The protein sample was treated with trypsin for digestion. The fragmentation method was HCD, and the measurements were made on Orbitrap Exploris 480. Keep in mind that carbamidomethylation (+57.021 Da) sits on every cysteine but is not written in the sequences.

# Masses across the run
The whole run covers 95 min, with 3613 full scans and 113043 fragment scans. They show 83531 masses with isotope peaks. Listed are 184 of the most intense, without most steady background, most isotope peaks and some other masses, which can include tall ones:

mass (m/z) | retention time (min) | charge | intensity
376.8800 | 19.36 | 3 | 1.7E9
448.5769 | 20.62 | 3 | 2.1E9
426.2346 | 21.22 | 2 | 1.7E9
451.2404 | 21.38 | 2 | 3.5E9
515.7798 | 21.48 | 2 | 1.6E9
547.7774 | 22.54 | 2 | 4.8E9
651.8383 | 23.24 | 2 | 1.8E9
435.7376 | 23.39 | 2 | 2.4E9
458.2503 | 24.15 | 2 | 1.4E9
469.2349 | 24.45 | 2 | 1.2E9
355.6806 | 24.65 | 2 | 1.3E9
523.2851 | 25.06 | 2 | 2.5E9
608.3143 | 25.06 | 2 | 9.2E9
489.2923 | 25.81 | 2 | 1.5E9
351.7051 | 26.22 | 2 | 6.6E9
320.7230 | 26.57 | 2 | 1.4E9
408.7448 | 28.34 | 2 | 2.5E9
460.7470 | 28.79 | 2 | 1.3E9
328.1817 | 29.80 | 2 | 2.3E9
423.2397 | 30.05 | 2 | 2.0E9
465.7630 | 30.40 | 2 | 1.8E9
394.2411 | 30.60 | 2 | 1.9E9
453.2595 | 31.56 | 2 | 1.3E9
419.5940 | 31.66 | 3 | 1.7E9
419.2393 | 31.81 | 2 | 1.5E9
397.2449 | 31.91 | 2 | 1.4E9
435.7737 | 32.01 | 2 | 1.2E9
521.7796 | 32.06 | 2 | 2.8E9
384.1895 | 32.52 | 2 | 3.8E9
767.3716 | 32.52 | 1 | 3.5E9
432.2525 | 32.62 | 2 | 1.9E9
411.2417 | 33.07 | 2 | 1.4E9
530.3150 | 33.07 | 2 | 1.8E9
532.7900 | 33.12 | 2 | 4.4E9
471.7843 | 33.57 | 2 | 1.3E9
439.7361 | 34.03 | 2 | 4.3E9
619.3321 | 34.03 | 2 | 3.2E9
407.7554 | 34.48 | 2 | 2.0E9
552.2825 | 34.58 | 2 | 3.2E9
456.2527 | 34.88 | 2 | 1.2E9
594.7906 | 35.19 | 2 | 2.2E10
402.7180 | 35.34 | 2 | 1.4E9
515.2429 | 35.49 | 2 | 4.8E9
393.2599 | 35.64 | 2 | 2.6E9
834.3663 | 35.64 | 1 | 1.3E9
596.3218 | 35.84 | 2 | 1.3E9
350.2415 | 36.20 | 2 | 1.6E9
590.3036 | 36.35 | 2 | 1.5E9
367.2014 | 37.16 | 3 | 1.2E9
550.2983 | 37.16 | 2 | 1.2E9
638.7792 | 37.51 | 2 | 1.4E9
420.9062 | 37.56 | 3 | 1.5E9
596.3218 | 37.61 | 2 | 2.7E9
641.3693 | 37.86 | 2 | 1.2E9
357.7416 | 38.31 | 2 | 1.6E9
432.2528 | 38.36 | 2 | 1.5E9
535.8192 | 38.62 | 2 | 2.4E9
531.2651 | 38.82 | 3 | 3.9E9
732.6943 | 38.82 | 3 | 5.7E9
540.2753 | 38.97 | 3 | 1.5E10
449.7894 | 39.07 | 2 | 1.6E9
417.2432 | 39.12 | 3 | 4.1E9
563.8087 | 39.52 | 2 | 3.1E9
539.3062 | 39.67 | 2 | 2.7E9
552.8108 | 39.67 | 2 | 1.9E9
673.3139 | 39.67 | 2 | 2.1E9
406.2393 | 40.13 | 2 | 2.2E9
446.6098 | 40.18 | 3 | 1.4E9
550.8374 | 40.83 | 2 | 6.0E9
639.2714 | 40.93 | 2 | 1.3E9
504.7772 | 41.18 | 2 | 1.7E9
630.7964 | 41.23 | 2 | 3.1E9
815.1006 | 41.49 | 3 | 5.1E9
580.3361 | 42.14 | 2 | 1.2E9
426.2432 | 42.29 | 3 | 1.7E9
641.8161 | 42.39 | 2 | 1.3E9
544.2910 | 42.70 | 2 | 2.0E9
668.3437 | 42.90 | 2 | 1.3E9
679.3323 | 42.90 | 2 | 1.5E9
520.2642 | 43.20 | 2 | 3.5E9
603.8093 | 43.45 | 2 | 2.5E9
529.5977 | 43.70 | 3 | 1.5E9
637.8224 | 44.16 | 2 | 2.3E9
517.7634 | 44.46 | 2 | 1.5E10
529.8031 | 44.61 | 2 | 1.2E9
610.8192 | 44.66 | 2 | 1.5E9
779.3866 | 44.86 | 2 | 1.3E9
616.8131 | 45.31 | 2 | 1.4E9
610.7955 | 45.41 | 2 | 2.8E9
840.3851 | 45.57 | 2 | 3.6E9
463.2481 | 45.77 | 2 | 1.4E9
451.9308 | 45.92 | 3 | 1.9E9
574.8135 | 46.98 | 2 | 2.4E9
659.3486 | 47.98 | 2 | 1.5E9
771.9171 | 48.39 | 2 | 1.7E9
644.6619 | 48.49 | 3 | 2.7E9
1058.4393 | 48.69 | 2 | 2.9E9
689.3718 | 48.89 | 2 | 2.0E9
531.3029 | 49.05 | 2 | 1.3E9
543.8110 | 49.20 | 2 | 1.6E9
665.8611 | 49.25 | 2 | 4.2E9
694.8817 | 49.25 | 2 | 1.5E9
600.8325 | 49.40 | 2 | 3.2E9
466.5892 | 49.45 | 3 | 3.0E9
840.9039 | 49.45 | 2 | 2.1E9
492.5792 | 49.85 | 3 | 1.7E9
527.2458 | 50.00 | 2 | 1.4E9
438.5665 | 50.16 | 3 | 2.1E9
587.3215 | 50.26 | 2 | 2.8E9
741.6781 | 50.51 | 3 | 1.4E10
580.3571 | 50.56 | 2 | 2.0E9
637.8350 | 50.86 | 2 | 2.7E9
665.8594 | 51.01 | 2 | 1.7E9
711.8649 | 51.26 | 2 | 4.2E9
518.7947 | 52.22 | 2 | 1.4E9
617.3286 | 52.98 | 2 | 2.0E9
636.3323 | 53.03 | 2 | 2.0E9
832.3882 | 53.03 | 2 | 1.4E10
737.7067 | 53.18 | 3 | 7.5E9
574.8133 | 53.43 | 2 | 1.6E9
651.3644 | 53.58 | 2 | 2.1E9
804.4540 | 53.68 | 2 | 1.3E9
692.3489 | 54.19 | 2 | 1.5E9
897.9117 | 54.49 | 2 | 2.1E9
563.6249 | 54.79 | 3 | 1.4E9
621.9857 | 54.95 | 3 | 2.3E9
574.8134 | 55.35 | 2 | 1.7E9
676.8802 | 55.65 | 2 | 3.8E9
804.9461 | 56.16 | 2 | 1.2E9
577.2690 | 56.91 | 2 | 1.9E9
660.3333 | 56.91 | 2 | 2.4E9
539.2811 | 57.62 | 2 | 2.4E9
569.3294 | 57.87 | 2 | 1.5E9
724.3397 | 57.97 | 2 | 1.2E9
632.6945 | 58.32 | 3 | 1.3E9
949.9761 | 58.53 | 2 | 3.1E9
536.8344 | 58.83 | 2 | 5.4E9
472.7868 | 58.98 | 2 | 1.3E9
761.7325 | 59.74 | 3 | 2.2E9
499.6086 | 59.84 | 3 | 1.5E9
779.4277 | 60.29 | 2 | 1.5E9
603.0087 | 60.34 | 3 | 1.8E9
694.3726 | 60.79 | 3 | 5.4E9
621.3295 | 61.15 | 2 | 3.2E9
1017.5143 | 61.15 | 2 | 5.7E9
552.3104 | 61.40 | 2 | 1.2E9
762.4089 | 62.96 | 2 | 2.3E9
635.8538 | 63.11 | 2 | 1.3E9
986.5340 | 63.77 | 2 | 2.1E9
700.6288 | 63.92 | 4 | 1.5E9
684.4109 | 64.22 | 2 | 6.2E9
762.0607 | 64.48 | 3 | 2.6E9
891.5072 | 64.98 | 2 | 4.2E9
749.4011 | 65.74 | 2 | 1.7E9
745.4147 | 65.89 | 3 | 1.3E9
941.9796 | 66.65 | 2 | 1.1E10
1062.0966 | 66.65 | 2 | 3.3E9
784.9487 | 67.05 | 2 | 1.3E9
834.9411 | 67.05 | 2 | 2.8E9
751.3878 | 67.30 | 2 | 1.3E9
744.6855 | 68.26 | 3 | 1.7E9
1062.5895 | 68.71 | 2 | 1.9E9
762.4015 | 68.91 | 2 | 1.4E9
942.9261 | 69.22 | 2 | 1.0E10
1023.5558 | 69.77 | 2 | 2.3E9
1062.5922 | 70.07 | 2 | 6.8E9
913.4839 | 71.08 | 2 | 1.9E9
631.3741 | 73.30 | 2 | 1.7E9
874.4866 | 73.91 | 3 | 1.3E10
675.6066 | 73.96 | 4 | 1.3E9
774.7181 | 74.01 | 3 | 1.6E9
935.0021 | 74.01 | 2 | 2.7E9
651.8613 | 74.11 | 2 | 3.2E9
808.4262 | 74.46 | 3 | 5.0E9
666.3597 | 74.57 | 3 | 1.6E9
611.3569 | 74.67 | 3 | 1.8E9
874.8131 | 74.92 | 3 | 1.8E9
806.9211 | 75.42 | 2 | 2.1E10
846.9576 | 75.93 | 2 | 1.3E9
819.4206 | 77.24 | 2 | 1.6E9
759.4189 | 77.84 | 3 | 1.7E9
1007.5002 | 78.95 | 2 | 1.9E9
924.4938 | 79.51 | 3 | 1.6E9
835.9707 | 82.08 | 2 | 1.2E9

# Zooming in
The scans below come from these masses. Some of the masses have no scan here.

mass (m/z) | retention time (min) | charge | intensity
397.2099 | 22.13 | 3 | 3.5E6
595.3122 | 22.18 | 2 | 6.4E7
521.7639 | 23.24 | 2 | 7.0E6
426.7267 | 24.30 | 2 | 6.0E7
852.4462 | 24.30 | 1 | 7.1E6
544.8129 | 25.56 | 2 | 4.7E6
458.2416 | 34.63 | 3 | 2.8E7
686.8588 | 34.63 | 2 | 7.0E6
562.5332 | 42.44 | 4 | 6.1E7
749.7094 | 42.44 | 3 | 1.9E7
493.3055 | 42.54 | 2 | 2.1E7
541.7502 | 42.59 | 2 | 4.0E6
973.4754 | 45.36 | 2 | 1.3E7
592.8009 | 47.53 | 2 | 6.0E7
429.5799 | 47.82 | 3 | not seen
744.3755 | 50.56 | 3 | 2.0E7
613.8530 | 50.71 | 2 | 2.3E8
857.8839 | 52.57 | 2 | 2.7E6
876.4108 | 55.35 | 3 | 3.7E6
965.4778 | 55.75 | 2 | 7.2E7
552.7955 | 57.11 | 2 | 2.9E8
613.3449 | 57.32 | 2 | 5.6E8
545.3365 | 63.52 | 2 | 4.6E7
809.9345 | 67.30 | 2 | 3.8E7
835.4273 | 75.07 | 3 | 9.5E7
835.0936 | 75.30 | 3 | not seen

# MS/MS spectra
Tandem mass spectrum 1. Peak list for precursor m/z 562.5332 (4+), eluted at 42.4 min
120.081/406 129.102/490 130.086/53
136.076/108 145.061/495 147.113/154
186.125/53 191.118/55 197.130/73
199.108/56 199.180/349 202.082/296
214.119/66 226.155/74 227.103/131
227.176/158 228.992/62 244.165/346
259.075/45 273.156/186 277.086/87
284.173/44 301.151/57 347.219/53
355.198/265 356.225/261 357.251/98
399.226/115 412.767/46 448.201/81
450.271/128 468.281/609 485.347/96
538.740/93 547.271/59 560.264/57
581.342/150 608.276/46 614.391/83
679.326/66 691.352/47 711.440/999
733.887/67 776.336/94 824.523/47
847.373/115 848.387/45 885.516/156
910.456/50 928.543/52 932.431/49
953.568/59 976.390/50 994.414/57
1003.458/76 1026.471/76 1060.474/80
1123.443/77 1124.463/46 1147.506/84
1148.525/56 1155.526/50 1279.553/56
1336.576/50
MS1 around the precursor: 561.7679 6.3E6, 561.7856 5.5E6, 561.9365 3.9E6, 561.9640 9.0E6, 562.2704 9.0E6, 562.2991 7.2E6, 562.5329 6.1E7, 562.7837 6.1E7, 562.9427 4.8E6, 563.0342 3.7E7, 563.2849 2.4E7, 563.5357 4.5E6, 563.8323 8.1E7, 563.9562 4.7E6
Assignment: SGGVFYHVNDAM(+15.99)EIPEKLPK (very high)
Annotation:
  120.081 imm. F
  129.102 y1-H2O+
  130.086 y1-NH3+
  136.076 imm. Y
  145.061 b2+
  147.113 y1+
  186.125 internal VN-CO
  199.108 internal PE-CO
  202.082 b3+
  214.119 internal VN
  226.155 y2-H2O+
  227.103 internal PE
  244.165 y2+
  259.075 internal M(+15.99)E-H2O
  273.156 a4+
  277.086 internal M(+15.99)E
  301.151 b4+
  347.219 y6-H2O++
  355.198 internal PEK
  356.225 y6++
  357.251 y3+
  412.767 y7++
  448.201 internal FYH
  468.281 y8-H2O++
  485.347 y4+
  538.740 b10++
  614.391 y5+
  711.440 y6+
  824.523 y7+
  953.568 y8+
  1147.506 b11+

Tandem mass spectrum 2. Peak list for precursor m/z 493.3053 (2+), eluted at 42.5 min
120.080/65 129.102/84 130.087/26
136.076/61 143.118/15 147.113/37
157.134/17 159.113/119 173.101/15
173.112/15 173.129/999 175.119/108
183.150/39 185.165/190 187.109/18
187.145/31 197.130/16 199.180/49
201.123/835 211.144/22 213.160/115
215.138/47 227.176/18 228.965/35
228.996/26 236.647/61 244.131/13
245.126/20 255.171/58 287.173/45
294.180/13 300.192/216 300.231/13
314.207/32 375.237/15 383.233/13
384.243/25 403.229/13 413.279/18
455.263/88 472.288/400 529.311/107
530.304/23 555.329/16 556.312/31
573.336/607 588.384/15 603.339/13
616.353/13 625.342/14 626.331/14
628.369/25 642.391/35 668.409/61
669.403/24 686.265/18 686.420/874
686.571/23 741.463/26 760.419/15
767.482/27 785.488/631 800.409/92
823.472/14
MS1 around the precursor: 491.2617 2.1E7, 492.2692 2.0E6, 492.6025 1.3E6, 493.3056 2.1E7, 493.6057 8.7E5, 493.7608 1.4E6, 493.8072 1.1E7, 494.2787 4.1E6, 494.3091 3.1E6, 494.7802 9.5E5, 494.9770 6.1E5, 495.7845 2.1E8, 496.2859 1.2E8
Assignment: SIVITPISR (high)
Annotation:
  173.129 a2+
  175.119 y1+
  183.150 internal PI-CO
  185.165 internal IV-CO
  187.145 internal IT-CO
  197.130 internal IT-H2O
  201.123 b2+
  211.144 internal PI
  213.160 internal IV
  215.138 internal IT
  236.647 y4++
  245.126 y2-NH3+
  287.173 y5++
  300.192 b3+
  314.207 internal VIT
  375.237 y3+
  384.243 y7-H2O++
  413.279 b4+
  455.263 y4-NH3+
  472.288 y4+
  555.329 y5-H2O+
  556.312 y5-NH3+
  573.336 y5+
  668.409 y6-H2O+
  686.420 y6+
  767.482 y7-H2O+
  785.488 y7+

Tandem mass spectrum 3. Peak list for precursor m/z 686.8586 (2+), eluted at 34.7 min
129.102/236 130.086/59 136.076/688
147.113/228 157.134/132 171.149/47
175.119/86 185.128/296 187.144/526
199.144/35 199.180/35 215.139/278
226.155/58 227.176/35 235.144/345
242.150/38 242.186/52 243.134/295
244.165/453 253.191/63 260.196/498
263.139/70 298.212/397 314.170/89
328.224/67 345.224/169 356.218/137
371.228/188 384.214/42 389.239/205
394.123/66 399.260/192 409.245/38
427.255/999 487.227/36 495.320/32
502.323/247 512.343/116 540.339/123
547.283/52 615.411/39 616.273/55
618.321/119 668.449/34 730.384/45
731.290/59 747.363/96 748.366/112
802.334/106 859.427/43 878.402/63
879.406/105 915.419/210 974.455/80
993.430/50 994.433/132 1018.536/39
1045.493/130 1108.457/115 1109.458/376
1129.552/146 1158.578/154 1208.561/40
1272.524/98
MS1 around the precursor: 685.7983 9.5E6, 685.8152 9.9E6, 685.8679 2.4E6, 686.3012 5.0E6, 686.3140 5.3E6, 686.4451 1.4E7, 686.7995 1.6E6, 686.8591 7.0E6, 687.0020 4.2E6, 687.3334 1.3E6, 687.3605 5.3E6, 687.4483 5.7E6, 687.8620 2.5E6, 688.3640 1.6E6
Assignment: TILADEGKWDPK (very high)
Annotation:
  129.102 y1-H2O+
  130.086 y1-NH3+
  147.113 y1+
  187.144 a2+
  215.139 b2+
  226.155 y2-H2O+
  244.165 y2+
  298.212 internal ILA
  328.224 b3+
  399.260 b4+
  487.227 internal GKWD
  730.384 y6+
  859.427 y7+
  974.455 y8+
  1045.493 y9+
  1129.552 b10+
  1158.578 y10+

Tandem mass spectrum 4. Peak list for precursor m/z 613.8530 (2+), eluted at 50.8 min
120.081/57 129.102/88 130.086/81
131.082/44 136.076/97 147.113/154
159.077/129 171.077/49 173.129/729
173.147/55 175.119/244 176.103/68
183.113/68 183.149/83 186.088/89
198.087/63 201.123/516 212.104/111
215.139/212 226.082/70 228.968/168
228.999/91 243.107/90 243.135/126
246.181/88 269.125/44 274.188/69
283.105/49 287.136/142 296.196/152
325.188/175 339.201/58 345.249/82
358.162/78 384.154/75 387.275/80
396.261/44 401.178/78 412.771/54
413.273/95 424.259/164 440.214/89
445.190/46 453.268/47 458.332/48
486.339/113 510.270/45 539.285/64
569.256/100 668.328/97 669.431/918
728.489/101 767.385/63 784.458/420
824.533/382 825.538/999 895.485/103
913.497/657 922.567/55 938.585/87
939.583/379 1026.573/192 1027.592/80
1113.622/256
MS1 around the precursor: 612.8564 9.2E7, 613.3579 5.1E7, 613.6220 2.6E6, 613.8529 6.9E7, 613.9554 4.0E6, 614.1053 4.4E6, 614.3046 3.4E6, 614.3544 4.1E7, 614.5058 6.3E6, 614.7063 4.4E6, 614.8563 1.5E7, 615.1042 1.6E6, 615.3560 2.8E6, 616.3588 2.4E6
Assignment: LSIEDPNLVVK (very high)
Annotation:
  129.102 y1-H2O+
  130.086 y1-NH3+
  147.113 y1+
  173.129 a2+
  183.113 b2-H2O+
  201.123 b2+
  212.104 internal PN
  215.139 internal IE-CO
  243.135 internal IE
  246.181 y2+
  296.196 b3-H2O+
  325.188 internal PNL
  345.249 y3+
  358.162 internal IED
  440.214 internal DPNL
  445.190 internal SIED
  458.332 y4+
  669.431 y6+
  784.458 y7+
  895.485 y8-H2O+
  913.497 y8+
  1026.573 y9+
  1113.622 y10+
Another precursor seems to contribute: TGQNPIQVLVR (2+), giving b2+ 159.077, y1+ 175.119, y2+ 274.188, b3+ 287.136, b4+ 401.178, y4+ 486.339, y7+ 824.533

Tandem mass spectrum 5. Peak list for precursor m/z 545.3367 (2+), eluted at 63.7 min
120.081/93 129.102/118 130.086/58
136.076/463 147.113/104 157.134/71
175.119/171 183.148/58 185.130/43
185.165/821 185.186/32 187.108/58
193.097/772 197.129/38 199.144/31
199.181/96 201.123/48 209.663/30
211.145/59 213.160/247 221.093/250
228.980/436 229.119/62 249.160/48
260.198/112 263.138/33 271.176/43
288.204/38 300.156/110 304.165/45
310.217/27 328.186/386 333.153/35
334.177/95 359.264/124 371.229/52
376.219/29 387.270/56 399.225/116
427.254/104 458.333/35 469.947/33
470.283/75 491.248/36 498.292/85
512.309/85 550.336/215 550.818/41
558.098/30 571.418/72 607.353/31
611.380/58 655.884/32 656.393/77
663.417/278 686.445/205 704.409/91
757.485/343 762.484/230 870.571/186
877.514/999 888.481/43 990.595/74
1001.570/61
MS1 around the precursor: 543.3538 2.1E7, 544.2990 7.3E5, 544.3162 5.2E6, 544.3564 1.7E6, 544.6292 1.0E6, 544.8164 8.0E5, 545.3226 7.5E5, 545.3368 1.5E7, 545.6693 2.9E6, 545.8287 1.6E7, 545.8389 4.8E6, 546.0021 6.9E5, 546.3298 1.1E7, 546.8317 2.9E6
Assignment: VIDVLYVIR (very high)
Annotation:
  136.076 imm. Y
  175.119 y1+
  185.165 a2+
  201.123 internal ID-CO
  213.160 b2+
  229.119 internal ID
  263.138 internal YV
  271.176 y2-NH3+
  288.204 y2+
  328.186 b3+
  376.219 internal VLY
  387.270 y3+
  427.254 b4+
  491.248 internal DVLY
  550.336 y4+
  663.417 y5+
  762.484 y6+
  877.514 y7+
  990.595 y8+

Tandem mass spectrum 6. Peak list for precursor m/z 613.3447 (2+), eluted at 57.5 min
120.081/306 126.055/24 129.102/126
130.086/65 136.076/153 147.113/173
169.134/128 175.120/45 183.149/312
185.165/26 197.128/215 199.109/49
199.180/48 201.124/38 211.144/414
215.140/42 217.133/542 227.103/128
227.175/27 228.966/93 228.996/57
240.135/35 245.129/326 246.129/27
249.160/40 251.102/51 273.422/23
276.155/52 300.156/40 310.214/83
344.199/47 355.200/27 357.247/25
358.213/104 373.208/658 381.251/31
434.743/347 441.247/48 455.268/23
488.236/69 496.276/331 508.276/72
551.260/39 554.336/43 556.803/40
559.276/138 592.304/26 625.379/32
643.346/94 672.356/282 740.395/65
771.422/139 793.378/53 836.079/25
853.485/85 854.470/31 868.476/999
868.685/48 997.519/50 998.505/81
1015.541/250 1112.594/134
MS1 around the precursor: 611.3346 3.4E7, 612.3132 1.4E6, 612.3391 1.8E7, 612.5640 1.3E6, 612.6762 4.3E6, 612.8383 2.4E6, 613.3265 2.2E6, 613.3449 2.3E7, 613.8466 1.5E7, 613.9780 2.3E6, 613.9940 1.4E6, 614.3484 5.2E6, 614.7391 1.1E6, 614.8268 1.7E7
Assignment: IPFPVIADPEK (very high)
Annotation:
  120.081 imm. F
  129.102 y1-H2O+
  130.086 y1-NH3+
  147.113 y1+
  169.134 internal PV-CO
  183.149 a2+
  197.128 internal PV
  199.109 internal PE-CO
  211.144 b2+
  217.133 internal PF-CO
  227.103 internal PE
  245.129 internal PF
  276.155 y2+
  300.156 internal IAD
  310.214 internal PVI
  344.199 internal FPV
  355.200 y3-H2O+
  358.213 b3+
  373.208 y3+
  381.251 internal PVIA
  434.743 y8++
  441.247 internal PFPV
  455.268 b4+
  488.236 y4+
  496.276 internal PVIAD
  508.276 y9++
  554.336 b5+
  556.803 y10++
  559.276 y5+
  672.356 y6+
  771.422 y7+
  853.485 b8+
  868.476 y8+
  1015.541 y9+
  1112.594 y10+

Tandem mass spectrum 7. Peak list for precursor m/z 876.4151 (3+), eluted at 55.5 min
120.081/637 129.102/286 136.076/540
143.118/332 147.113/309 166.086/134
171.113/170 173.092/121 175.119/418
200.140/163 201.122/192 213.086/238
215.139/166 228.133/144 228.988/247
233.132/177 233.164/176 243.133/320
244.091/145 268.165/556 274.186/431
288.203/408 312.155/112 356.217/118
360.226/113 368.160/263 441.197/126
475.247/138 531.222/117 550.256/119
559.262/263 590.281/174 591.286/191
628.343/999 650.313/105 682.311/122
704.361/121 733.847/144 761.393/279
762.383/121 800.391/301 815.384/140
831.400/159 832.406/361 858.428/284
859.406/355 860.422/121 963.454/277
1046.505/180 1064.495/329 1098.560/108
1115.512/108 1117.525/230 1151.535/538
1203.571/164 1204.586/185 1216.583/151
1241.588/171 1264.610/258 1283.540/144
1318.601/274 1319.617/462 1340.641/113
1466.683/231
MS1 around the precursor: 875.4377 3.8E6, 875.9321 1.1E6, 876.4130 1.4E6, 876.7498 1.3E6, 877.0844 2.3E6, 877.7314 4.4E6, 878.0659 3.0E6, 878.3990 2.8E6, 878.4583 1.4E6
Assignment: PDVEKDFGTGAVM(+15.99)ISTYGDPQDIR (very high)
Annotation:
  120.081 imm. F
  136.076 imm. Y
  143.118 internal AV-CO
  171.113 internal AV
  175.119 y1+
  201.122 internal IS
  213.086 b2+
  228.133 internal GAV
  244.091 internal QD
  288.203 y2+
  312.155 b3+
  441.197 b4+
  550.256 b11-H2O++
  559.262 b11++
  628.343 y5+
  682.311 b13++
  800.391 y7+
  831.400 b7+
  963.454 y8+
  1046.505 y9-H2O+
  1064.495 y9+
  1117.525 b11+
  1151.535 y10+
  1216.583 b12+
  1264.610 y11+

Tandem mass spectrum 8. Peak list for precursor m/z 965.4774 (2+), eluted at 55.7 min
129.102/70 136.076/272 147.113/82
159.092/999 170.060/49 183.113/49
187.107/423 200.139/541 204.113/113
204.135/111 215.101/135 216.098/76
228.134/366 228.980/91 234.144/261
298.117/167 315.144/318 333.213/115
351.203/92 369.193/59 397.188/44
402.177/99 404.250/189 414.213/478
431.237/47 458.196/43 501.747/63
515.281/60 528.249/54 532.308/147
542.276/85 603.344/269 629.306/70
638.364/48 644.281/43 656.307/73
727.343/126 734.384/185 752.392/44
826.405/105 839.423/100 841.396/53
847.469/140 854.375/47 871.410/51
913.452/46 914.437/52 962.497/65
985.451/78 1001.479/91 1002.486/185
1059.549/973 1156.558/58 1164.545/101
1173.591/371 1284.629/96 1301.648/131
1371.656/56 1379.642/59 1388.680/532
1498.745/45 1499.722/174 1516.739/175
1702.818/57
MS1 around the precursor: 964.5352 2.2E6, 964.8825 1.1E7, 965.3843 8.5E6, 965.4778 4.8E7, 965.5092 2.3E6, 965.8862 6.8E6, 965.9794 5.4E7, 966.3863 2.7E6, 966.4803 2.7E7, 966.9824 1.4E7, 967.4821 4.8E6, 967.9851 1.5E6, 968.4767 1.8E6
Assignment: NLWQSQNPDLMAQAVSK (very high)
Annotation:
  129.102 y1-H2O+
  147.113 y1+
  159.092 imm. W
  187.107 internal VS
  200.139 a2+
  216.098 internal QS
  228.134 b2+
  234.144 y2+
  315.144 internal WQ
  333.213 y3+
  397.188 b3-NH3+
  402.177 internal WQS
  404.250 y4+
  414.213 b3+
  458.196 internal QSQN
  515.281 y5-NH3+
  528.249 internal PDLMA
  532.308 y5+
  542.276 b4+
  603.344 y6+
  629.306 b5+
  656.307 internal PDLMAQ
  734.384 y7+
  847.469 y8+
  854.375 b7-NH3+
  871.410 b7+
  962.497 y9+
  1059.549 y10+
  1156.558 y11-NH3+
  1173.591 y11+
  1284.629 y12-NH3+
  1301.648 y12+
  1371.656 y13-NH3+
  1388.680 y13+
  1499.722 y14-NH3+
  1516.739 y14+
  1702.818 y15+

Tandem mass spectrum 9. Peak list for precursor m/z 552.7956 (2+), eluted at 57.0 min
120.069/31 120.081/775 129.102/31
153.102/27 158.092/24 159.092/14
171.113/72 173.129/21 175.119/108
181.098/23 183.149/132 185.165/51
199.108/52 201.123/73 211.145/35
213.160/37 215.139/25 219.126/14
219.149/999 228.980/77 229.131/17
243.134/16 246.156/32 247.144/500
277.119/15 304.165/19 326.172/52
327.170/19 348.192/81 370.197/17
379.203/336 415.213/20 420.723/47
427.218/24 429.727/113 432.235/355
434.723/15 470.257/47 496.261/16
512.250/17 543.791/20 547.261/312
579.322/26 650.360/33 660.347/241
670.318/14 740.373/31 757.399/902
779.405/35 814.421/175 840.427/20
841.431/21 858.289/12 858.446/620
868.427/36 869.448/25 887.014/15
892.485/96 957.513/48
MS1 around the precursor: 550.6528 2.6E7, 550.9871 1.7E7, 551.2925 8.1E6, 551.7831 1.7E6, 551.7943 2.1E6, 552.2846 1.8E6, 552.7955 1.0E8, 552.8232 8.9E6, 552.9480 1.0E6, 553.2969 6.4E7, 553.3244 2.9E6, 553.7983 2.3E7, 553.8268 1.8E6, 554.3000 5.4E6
Assignment: not identified

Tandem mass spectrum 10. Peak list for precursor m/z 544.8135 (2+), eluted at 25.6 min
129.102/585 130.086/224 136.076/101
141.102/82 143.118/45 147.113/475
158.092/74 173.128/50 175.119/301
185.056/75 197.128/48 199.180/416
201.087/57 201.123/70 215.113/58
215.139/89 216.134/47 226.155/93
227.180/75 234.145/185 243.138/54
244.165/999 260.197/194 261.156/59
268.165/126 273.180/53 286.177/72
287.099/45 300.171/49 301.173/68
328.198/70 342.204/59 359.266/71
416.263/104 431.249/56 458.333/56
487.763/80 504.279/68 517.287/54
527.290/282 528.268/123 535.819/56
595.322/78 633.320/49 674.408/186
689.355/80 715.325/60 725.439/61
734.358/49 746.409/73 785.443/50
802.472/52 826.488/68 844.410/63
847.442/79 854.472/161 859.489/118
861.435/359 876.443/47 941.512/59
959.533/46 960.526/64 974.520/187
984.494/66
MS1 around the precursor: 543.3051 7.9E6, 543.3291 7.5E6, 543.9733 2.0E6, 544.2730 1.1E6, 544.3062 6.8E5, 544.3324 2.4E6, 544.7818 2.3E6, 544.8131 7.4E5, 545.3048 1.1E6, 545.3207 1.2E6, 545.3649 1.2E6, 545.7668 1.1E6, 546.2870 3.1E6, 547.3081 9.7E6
Assignment: KLIEEELSK (high)
Annotation:
  129.102 y1-H2O+
  130.086 y1-NH3+
  147.113 y1+
  216.134 y2-H2O+
  234.145 y2+
  734.358 y6+
  847.442 y7+
  960.526 y8+

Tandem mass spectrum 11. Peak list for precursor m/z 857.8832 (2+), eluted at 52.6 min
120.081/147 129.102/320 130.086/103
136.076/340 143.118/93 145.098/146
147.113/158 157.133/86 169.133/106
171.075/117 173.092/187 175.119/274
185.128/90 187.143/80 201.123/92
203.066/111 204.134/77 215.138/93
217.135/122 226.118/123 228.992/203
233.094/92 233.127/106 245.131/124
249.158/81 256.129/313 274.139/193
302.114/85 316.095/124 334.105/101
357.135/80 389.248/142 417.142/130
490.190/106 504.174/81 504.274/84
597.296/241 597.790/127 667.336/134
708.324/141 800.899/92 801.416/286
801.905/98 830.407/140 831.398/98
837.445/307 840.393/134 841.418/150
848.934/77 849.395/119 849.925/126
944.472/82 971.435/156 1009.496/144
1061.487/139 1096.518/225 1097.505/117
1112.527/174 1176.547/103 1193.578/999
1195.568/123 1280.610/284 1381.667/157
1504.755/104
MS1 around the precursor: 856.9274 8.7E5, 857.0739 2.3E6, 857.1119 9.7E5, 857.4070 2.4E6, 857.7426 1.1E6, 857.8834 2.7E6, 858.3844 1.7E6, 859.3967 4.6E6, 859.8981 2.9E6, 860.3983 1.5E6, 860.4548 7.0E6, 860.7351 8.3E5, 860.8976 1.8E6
Assignment: DSMTSPSGDGIYDTLR (very high)
Annotation:
  136.076 imm. Y
  175.119 y1+
  203.066 b2+
  316.095 b3-H2O+
  334.105 b3+
  389.248 y3+
  417.142 b4-H2O+
  504.174 b5-H2O+
  504.274 y4+
  597.296 y11++
  667.336 y5+
  837.445 y7+
  1009.496 y9+
  1096.518 y10+
  1176.547 y11-NH3+
  1193.578 y11+
  1280.610 y12+
  1381.667 y13+

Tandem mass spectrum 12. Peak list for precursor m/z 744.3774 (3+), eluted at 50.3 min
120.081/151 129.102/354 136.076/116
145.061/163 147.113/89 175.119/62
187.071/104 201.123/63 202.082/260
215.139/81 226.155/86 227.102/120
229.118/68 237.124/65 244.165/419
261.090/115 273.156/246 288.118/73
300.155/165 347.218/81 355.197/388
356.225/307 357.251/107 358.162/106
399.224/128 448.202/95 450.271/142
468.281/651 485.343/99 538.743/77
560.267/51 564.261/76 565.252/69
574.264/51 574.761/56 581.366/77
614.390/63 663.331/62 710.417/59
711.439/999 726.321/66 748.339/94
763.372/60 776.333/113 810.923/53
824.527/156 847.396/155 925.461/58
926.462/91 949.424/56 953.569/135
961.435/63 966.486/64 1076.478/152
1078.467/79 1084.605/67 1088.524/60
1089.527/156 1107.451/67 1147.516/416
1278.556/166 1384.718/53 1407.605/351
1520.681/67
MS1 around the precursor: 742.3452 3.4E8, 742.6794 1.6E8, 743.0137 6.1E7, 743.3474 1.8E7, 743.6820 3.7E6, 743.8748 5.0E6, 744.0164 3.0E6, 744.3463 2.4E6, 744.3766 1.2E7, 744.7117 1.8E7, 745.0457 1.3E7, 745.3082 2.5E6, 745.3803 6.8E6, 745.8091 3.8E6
Compared with scan 1, this peptide measures about 15.99 Da lighter. Shared peaks include that scan's y2+, y3+, y4+, y5+, y6+, y6++, y7+ and y8+.
Assignment: SGGVFYHVNDAMEIPEKLPK (very high)
Annotation:
  120.081 imm. F
  129.102 y1-H2O+
  136.076 imm. Y
  145.061 b2+
  147.113 y1+
  187.071 internal DA
  202.082 b3+
  226.155 y2-H2O+
  227.102 internal PE
  244.165 y2+
  261.090 internal ME
  347.218 y6-H2O++
  355.197 internal PEK
  356.225 y6++
  357.251 y3+
  468.281 y8-H2O++
  485.343 y4+
  538.743 b10++
  565.252 b11-H2O++
  574.264 b11++
  574.761 b11++ M+1
  614.390 y5+
  711.439 y6+
  748.339 b7+
  810.923 y14++
  824.527 y7+
  953.569 y8+
  1076.478 b10+
  1084.605 y9+
  1147.516 b11+
  1278.556 b12+
  1384.718 y12+
  1407.605 b13+
  1520.681 b14+

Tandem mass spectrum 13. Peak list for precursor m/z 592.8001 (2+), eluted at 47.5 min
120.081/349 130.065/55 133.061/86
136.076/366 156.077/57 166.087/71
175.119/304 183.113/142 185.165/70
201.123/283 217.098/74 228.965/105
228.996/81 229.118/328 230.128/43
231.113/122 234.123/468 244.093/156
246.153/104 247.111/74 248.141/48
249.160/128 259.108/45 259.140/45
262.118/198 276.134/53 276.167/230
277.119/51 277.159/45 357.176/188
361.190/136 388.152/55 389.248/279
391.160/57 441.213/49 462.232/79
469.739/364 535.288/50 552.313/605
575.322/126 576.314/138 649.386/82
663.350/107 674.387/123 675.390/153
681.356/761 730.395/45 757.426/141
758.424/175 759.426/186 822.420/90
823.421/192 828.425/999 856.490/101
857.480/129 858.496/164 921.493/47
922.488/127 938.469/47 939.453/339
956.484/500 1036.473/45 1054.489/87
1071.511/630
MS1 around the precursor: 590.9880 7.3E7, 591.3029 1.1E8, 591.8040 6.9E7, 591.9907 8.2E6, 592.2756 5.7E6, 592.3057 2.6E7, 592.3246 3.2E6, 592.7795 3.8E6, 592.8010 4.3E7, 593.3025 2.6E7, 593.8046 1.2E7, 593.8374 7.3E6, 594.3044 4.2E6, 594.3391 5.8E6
Assignment: LDQFEYLTR (very high)
Annotation:
  120.081 imm. F
  136.076 imm. Y
  175.119 y1+
  201.123 a2+
  229.118 b2+
  244.093 internal DQ
  248.141 internal QF-CO
  259.108 internal FE-H2O
  259.140 y2-NH3+
  276.134 internal QF
  276.167 y2+
  277.119 internal FE
  357.176 b3+
  389.248 y3+
  391.160 internal DQF
  469.739 y7-H2O++
  535.288 y4-NH3+
  552.313 y4+
  663.350 y5-H2O+
  681.356 y5+
  828.425 y6+
  938.469 y7-H2O+
  939.453 y7-NH3+
  956.484 y7+
  1054.489 y8-NH3+
  1071.511 y8+

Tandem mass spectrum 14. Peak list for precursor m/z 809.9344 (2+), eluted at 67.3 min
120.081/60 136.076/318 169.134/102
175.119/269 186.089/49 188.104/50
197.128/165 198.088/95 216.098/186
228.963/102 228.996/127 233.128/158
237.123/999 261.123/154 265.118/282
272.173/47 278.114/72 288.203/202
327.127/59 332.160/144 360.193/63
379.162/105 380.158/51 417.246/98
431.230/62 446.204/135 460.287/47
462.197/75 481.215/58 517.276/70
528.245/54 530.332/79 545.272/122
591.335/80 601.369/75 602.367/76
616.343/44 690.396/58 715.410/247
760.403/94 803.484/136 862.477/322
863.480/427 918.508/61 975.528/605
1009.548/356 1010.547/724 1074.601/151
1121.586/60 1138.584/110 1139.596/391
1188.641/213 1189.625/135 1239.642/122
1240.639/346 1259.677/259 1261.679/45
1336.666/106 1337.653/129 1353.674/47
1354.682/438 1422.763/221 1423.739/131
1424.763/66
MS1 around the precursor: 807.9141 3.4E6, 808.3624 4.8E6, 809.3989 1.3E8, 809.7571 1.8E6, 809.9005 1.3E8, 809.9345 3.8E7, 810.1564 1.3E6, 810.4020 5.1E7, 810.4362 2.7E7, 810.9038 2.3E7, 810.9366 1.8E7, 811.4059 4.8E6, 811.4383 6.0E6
Assignment: VPYANVGDLVMVSVR (very high)
Annotation:
  136.076 imm. Y
  169.134 a2+
  175.119 y1+
  197.128 b2+
  332.160 internal PYA
  360.193 b3+
  431.230 b4+
  446.204 internal PYAN
  460.287 y4+
  517.276 a5+
  528.245 b5-NH3+
  545.272 b5+
  591.335 y5+
  690.396 y6+
  760.403 y14++
  803.484 y7+
  918.508 y8+
  975.528 y9+
  1074.601 y10+
  1188.641 y11+
  1240.639 b12-H2O+
  1259.677 y12+
Another precursor seems to contribute: TYNTEFFNALELR (2+), giving b2+ 265.118, y2+ 288.203, b3+ 379.162, y3+ 417.246, y4+ 530.332, y5+ 601.369, y6+ 715.410, y7+ 862.477, y8+ 1009.548, y9+ 1138.584, y10+ 1239.642, y11+ 1353.674

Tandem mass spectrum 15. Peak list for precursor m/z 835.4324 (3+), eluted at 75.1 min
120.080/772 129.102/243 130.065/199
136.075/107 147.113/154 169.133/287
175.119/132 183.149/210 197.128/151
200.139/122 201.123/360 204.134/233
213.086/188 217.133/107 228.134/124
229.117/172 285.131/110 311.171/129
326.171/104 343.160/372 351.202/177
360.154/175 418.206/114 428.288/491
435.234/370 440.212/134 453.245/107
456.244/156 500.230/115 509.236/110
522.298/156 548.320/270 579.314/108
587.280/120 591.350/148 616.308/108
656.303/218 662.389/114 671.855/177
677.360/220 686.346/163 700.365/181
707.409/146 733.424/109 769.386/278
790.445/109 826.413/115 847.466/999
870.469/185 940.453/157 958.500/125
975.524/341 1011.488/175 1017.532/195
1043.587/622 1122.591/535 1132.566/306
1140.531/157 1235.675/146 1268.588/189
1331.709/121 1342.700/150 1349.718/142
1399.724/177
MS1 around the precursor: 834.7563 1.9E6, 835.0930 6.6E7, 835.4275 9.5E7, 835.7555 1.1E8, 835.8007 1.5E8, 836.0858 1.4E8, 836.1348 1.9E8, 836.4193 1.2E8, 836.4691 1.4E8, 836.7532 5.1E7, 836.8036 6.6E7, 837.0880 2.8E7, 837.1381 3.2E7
Assignment: FHEELLGNAEQIFQGLELPYR via the M+1 peak (high)
Annotation:
  120.080 imm. F
  136.075 imm. Y
  175.119 y1+
  285.131 b2+
  418.206 y3-NH3+
  435.234 y3+
  509.236 internal HEEL
  548.320 y4+
  656.303 b5+
  677.360 y5+
  769.386 b6+
  790.445 y6+
  826.413 b7+
  847.466 y7+
  940.453 b8+
  958.500 y8-NH3+
  975.524 y8+
  1011.488 b9+
  1122.591 y9+
  1140.531 b10+
  1235.675 y10+
  1268.588 b11+

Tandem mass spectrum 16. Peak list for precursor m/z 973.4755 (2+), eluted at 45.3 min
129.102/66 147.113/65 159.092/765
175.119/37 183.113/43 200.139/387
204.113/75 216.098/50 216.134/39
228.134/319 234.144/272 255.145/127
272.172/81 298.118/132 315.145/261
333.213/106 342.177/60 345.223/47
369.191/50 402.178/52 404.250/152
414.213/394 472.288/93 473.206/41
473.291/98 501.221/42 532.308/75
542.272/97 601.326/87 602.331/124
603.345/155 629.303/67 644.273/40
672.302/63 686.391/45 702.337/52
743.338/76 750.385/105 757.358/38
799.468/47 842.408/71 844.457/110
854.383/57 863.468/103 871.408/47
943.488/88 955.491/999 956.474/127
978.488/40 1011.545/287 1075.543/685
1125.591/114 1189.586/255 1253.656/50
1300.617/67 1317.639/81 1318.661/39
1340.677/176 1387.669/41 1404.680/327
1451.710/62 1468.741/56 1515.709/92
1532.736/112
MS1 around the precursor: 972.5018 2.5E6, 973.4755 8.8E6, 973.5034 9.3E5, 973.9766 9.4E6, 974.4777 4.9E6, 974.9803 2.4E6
Compared with scan 8, the neutral mass is about 16.00 Da heavier. Shared peaks include scan 8's b5+, b7+, y1+, y2+, y3+, y4+, y5+ and y6+. Moved by the same mass: scan 8's y7+ to 750.385, y8+ to 863.468, y9+ to 978.488, y10+ to 1075.543, y11+ to 1189.586.
Assignment: NLWQSQNPDLM(+15.99)AQAVSK (very high)
Annotation:
  129.102 y1-H2O+
  147.113 y1+
  159.092 imm. W
  200.139 a2+
  216.098 internal QS
  216.134 y2-H2O+
  228.134 b2+
  234.144 y2+
  315.145 internal WQ
  333.213 y3+
  402.178 internal WQS
  404.250 y4+
  414.213 b3+
  473.206 internal PDLM(+15.99)
  532.308 y5+
  542.272 b4+
  603.345 y6+
  629.303 b5+
  672.302 internal PDLM(+15.99)AQ
  750.385 y7+
  757.358 b6+
  799.468 y8-CH4SO+
  854.383 b7-NH3+
  863.468 y8+
  871.408 b7+
  978.488 y9+
  1011.545 y10-CH4SO+
  1075.543 y10+
  1125.591 y11-CH4SO+
  1189.586 y11+
  1300.617 y12-NH3+
  1317.639 y12+
  1340.677 y13-CH4SO+
  1404.680 y13+
  1468.741 y14-CH4SO+
  1515.709 y14-NH3+
  1532.736 y14+

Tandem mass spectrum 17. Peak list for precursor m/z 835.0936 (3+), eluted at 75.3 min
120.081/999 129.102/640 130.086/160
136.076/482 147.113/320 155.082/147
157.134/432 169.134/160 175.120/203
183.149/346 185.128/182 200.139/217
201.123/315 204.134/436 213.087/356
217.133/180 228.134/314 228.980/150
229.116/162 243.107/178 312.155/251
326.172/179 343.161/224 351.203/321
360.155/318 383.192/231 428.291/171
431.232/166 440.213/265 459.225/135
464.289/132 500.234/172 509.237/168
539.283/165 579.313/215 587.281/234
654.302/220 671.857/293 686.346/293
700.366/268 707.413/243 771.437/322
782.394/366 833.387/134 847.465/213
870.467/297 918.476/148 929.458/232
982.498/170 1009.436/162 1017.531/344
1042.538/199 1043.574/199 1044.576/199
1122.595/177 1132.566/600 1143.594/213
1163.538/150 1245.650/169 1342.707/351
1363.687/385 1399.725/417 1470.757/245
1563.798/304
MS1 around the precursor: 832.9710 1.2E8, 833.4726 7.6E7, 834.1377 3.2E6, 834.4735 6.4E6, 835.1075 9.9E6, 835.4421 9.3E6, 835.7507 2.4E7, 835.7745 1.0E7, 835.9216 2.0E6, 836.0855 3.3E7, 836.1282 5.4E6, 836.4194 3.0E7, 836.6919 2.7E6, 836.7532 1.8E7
Assignment: FHEELLGNAEQIFQGLELPYR (low)
Annotation:
  120.081 imm. F
  136.076 imm. Y
  175.120 y1+
  847.465 y7+
  1122.595 y9+
  1363.687 b12-H2O+
  1563.798 y13+

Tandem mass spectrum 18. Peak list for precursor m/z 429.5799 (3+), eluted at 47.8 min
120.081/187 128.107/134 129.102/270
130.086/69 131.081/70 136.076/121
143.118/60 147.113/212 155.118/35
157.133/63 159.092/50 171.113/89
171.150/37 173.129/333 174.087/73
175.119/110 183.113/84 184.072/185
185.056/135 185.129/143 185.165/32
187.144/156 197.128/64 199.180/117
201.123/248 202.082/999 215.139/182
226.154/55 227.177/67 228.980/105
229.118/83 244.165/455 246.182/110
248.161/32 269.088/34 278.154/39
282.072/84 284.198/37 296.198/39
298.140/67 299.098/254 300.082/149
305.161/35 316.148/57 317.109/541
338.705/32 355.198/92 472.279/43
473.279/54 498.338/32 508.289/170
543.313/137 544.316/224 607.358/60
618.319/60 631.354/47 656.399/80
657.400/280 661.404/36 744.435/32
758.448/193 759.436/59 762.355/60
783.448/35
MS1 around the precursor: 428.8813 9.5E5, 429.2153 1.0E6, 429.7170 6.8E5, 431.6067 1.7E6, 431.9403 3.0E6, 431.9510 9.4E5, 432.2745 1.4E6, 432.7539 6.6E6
Assignment: KFYQIVSVFR (high)
Annotation:
  120.081 imm. F
  136.076 imm. Y
  175.119 y1+
  305.161 y2-NH3+
  508.289 y4+
  607.358 y5+

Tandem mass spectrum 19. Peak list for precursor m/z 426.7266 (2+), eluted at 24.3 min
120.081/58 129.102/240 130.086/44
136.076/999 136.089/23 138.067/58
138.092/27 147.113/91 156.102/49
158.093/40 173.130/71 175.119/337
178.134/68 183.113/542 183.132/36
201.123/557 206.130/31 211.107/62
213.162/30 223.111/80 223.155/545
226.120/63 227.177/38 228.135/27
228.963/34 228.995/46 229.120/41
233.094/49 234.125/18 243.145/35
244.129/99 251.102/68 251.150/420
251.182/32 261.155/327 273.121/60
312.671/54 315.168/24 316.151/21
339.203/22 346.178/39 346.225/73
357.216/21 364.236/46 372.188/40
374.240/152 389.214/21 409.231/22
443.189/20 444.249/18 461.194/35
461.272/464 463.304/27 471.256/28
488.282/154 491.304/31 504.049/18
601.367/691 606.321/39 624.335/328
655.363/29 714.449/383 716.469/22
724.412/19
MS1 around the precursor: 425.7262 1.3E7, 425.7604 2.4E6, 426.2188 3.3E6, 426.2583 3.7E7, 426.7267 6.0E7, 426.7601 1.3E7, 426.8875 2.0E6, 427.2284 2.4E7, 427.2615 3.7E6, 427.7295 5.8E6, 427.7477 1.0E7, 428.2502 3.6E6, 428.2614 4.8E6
Assignment: EVYSLNK (high)
Annotation:
  129.102 y1-H2O+
  130.086 y1-NH3+
  136.076 imm. Y
  147.113 y1+
  201.123 a2+
  211.107 b2-H2O+
  228.135 internal LN
  229.120 b2+
  233.094 internal YS-H2O
  243.145 y2-H2O+
  244.129 y2-NH3+
  251.102 internal YS
  261.155 y2+
  312.671 y5++
  315.168 internal SLN
  357.216 y3-NH3+
  374.240 y3+
  444.249 y4-NH3+
  461.272 y4+
  606.321 y5-H2O+
  624.335 y5+

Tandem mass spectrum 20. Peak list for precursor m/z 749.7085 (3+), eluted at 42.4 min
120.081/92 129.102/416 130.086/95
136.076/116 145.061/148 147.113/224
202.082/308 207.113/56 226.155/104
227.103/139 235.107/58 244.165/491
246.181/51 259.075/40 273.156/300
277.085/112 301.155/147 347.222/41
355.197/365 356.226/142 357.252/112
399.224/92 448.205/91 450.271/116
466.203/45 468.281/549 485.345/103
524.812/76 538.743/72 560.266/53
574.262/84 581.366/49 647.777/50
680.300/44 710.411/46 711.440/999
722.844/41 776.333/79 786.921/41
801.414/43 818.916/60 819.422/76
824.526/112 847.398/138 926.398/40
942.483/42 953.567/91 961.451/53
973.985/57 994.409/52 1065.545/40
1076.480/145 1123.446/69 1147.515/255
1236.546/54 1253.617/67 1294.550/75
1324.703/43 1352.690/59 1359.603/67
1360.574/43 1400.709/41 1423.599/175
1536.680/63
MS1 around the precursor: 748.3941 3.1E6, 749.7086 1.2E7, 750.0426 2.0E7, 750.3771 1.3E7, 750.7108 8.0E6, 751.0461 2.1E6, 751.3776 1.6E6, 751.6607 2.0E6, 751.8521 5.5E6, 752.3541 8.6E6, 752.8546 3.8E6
Same neutral mass as scan 1, in a different charge state and at about the same time. Shared peaks include scan 1's y1+, y2+, y3+, y4+, y6+, y6++, y7+ and y8+.
Assignment: SGGVFYHVNDAM(+15.99)EIPEKLPK (very high)
Annotation:
  120.081 imm. F
  129.102 y1-H2O+
  130.086 y1-NH3+
  136.076 imm. Y
  145.061 b2+
  147.113 y1+
  202.082 b3+
  226.155 y2-H2O+
  227.103 internal PE
  244.165 y2+
  259.075 internal M(+15.99)E-H2O
  277.085 internal M(+15.99)E
  347.222 y6-H2O++
  355.197 internal PEK
  356.226 y6++
  357.252 y3+
  466.203 internal HVND
  468.281 y8-H2O++
  485.345 y4+
  538.743 b10++
  574.262 b11++
  647.777 b12++
  711.440 y6+
  786.921 y14-CH4SO++
  818.916 y14++
  819.422 y14++ M+1
  824.526 y7+
  953.567 y8+
  961.451 b9+
  973.985 y16++
  1076.480 b10+
  1147.515 b11+
  1294.550 b12+
  1359.603 b13-CH4SO+
  1400.709 y12+
  1423.599 b13+
  1536.680 b14+

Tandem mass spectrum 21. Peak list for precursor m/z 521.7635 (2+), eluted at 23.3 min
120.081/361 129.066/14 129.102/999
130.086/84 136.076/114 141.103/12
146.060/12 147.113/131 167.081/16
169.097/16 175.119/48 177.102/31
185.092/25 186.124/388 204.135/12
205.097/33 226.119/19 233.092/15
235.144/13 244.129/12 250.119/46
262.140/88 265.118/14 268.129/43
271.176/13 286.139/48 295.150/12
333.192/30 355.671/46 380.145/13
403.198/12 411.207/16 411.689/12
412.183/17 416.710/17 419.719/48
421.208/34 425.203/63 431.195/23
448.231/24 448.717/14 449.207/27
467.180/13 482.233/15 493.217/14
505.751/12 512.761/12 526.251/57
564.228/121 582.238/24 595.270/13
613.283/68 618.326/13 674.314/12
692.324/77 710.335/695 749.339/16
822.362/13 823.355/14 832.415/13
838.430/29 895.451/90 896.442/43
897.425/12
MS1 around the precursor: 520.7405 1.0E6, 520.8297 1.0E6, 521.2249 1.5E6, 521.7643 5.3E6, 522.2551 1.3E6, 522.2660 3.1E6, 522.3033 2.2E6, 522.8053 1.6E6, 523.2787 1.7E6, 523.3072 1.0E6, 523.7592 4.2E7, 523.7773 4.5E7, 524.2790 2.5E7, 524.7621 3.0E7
Assignment: FGKPSTYDK (very high)
Annotation:
  120.081 imm. F
  129.102 y1-H2O+
  130.086 y1-NH3+
  136.076 imm. Y
  147.113 y1+
  167.081 internal PS-H2O
  177.102 a2+
  185.092 internal PS
  186.124 internal GK
  205.097 b2+
  244.129 y2-H2O+
  262.140 y2+
  265.118 internal TY
  268.129 internal PST-H2O
  286.139 internal PST
  333.192 b3+
  355.671 y6++
  380.145 internal TYD
  411.207 y7-NH3++
  419.719 y7++
  425.203 y3+
  448.231 y8++
  467.180 internal STYD
  512.761 precursor-H2O++
  526.251 y4+
  564.228 internal PSTYD
  595.270 y5-H2O+
  613.283 y5+
  618.326 b6+
  692.324 y6-H2O+
  710.335 y6+
  838.430 y7+
  895.451 y8+

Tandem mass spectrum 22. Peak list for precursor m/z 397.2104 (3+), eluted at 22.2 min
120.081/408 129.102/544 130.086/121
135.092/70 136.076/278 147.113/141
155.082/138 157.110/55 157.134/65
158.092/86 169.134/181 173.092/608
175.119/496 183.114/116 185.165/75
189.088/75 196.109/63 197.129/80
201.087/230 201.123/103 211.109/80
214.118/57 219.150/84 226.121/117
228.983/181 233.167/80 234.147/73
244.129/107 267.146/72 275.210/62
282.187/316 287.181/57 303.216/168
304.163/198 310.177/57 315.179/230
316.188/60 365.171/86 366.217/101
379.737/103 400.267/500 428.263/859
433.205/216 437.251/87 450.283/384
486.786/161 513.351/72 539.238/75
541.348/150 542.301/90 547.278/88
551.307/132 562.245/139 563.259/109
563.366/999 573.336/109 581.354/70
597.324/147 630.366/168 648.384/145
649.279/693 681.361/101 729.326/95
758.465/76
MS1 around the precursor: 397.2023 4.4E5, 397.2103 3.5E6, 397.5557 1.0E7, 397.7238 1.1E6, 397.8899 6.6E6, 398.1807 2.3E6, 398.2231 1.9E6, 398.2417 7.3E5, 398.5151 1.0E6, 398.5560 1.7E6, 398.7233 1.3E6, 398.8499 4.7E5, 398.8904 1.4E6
Assignment: RASILSEEER (very high)
Annotation:
  157.110 y1-H2O+
  158.092 b3++
  175.119 y1+
  287.181 a3+
  304.163 y2+
  315.179 b3+
  400.267 a4+
  428.263 b4+
  433.205 y3+
  513.351 a5+
  541.348 b5+
  562.245 y4+
  649.279 y5+

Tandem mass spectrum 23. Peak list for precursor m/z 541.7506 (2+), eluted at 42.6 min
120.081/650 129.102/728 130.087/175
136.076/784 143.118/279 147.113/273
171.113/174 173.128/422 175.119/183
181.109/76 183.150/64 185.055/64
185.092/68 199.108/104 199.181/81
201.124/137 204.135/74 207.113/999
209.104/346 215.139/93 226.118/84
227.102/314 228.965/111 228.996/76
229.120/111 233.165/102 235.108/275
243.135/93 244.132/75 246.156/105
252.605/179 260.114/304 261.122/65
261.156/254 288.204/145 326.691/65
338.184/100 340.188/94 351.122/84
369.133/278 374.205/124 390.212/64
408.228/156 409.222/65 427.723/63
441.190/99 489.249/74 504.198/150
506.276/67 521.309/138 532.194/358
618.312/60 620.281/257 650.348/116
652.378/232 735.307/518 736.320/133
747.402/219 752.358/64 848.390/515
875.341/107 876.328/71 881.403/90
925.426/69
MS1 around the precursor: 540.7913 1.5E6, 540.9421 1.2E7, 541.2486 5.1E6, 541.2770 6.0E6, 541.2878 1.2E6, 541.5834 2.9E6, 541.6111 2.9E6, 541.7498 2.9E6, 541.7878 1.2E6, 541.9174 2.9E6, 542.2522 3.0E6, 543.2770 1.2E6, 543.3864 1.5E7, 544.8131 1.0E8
Assignment: SFLDMNEAR (very high)
Annotation:
  120.081 imm. F
  175.119 y1+
  207.113 a2+
  235.108 b2+
  246.156 y2+
  620.281 y5+
  735.307 y6+
  848.390 y7+

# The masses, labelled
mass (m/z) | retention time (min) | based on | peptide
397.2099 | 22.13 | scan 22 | RASILSEEER
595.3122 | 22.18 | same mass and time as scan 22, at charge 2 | RASILSEEER
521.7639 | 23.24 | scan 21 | FGKPSTYDK
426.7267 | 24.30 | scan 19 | EVYSLNK
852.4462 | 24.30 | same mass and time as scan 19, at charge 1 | EVYSLNK
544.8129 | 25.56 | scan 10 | KLIEEELSK
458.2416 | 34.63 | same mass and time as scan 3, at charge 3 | TILADEGKWDPK
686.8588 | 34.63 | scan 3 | TILADEGKWDPK
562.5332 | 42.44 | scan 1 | SGGVFYHVNDAM(+15.99)EIPEKLPK
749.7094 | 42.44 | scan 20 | SGGVFYHVNDAM(+15.99)EIPEKLPK
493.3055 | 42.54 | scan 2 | SIVITPISR
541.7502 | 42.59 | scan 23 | SFLDMNEAR
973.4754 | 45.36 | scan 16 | NLWQSQNPDLM(+15.99)AQAVSK
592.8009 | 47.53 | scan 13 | LDQFEYLTR
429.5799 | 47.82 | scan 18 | KFYQIVSVFR
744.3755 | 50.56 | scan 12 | SGGVFYHVNDAMEIPEKLPK
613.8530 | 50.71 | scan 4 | LSIEDPNLVVK
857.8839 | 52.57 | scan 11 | DSMTSPSGDGIYDTLR
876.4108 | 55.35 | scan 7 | PDVEKDFGTGAVM(+15.99)ISTYGDPQDIR
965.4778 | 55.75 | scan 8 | NLWQSQNPDLMAQAVSK
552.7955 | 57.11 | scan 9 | unlabelled
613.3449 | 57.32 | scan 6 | IPFPVIADPEK
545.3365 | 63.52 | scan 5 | VIDVLYVIR
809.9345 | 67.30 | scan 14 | VPYANVGDLVMVSVR
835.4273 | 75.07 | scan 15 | FHEELLGNAEQIFQGLELPYR via the M+1 peak
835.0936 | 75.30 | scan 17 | FHEELLGNAEQIFQGLELPYR (uncertain)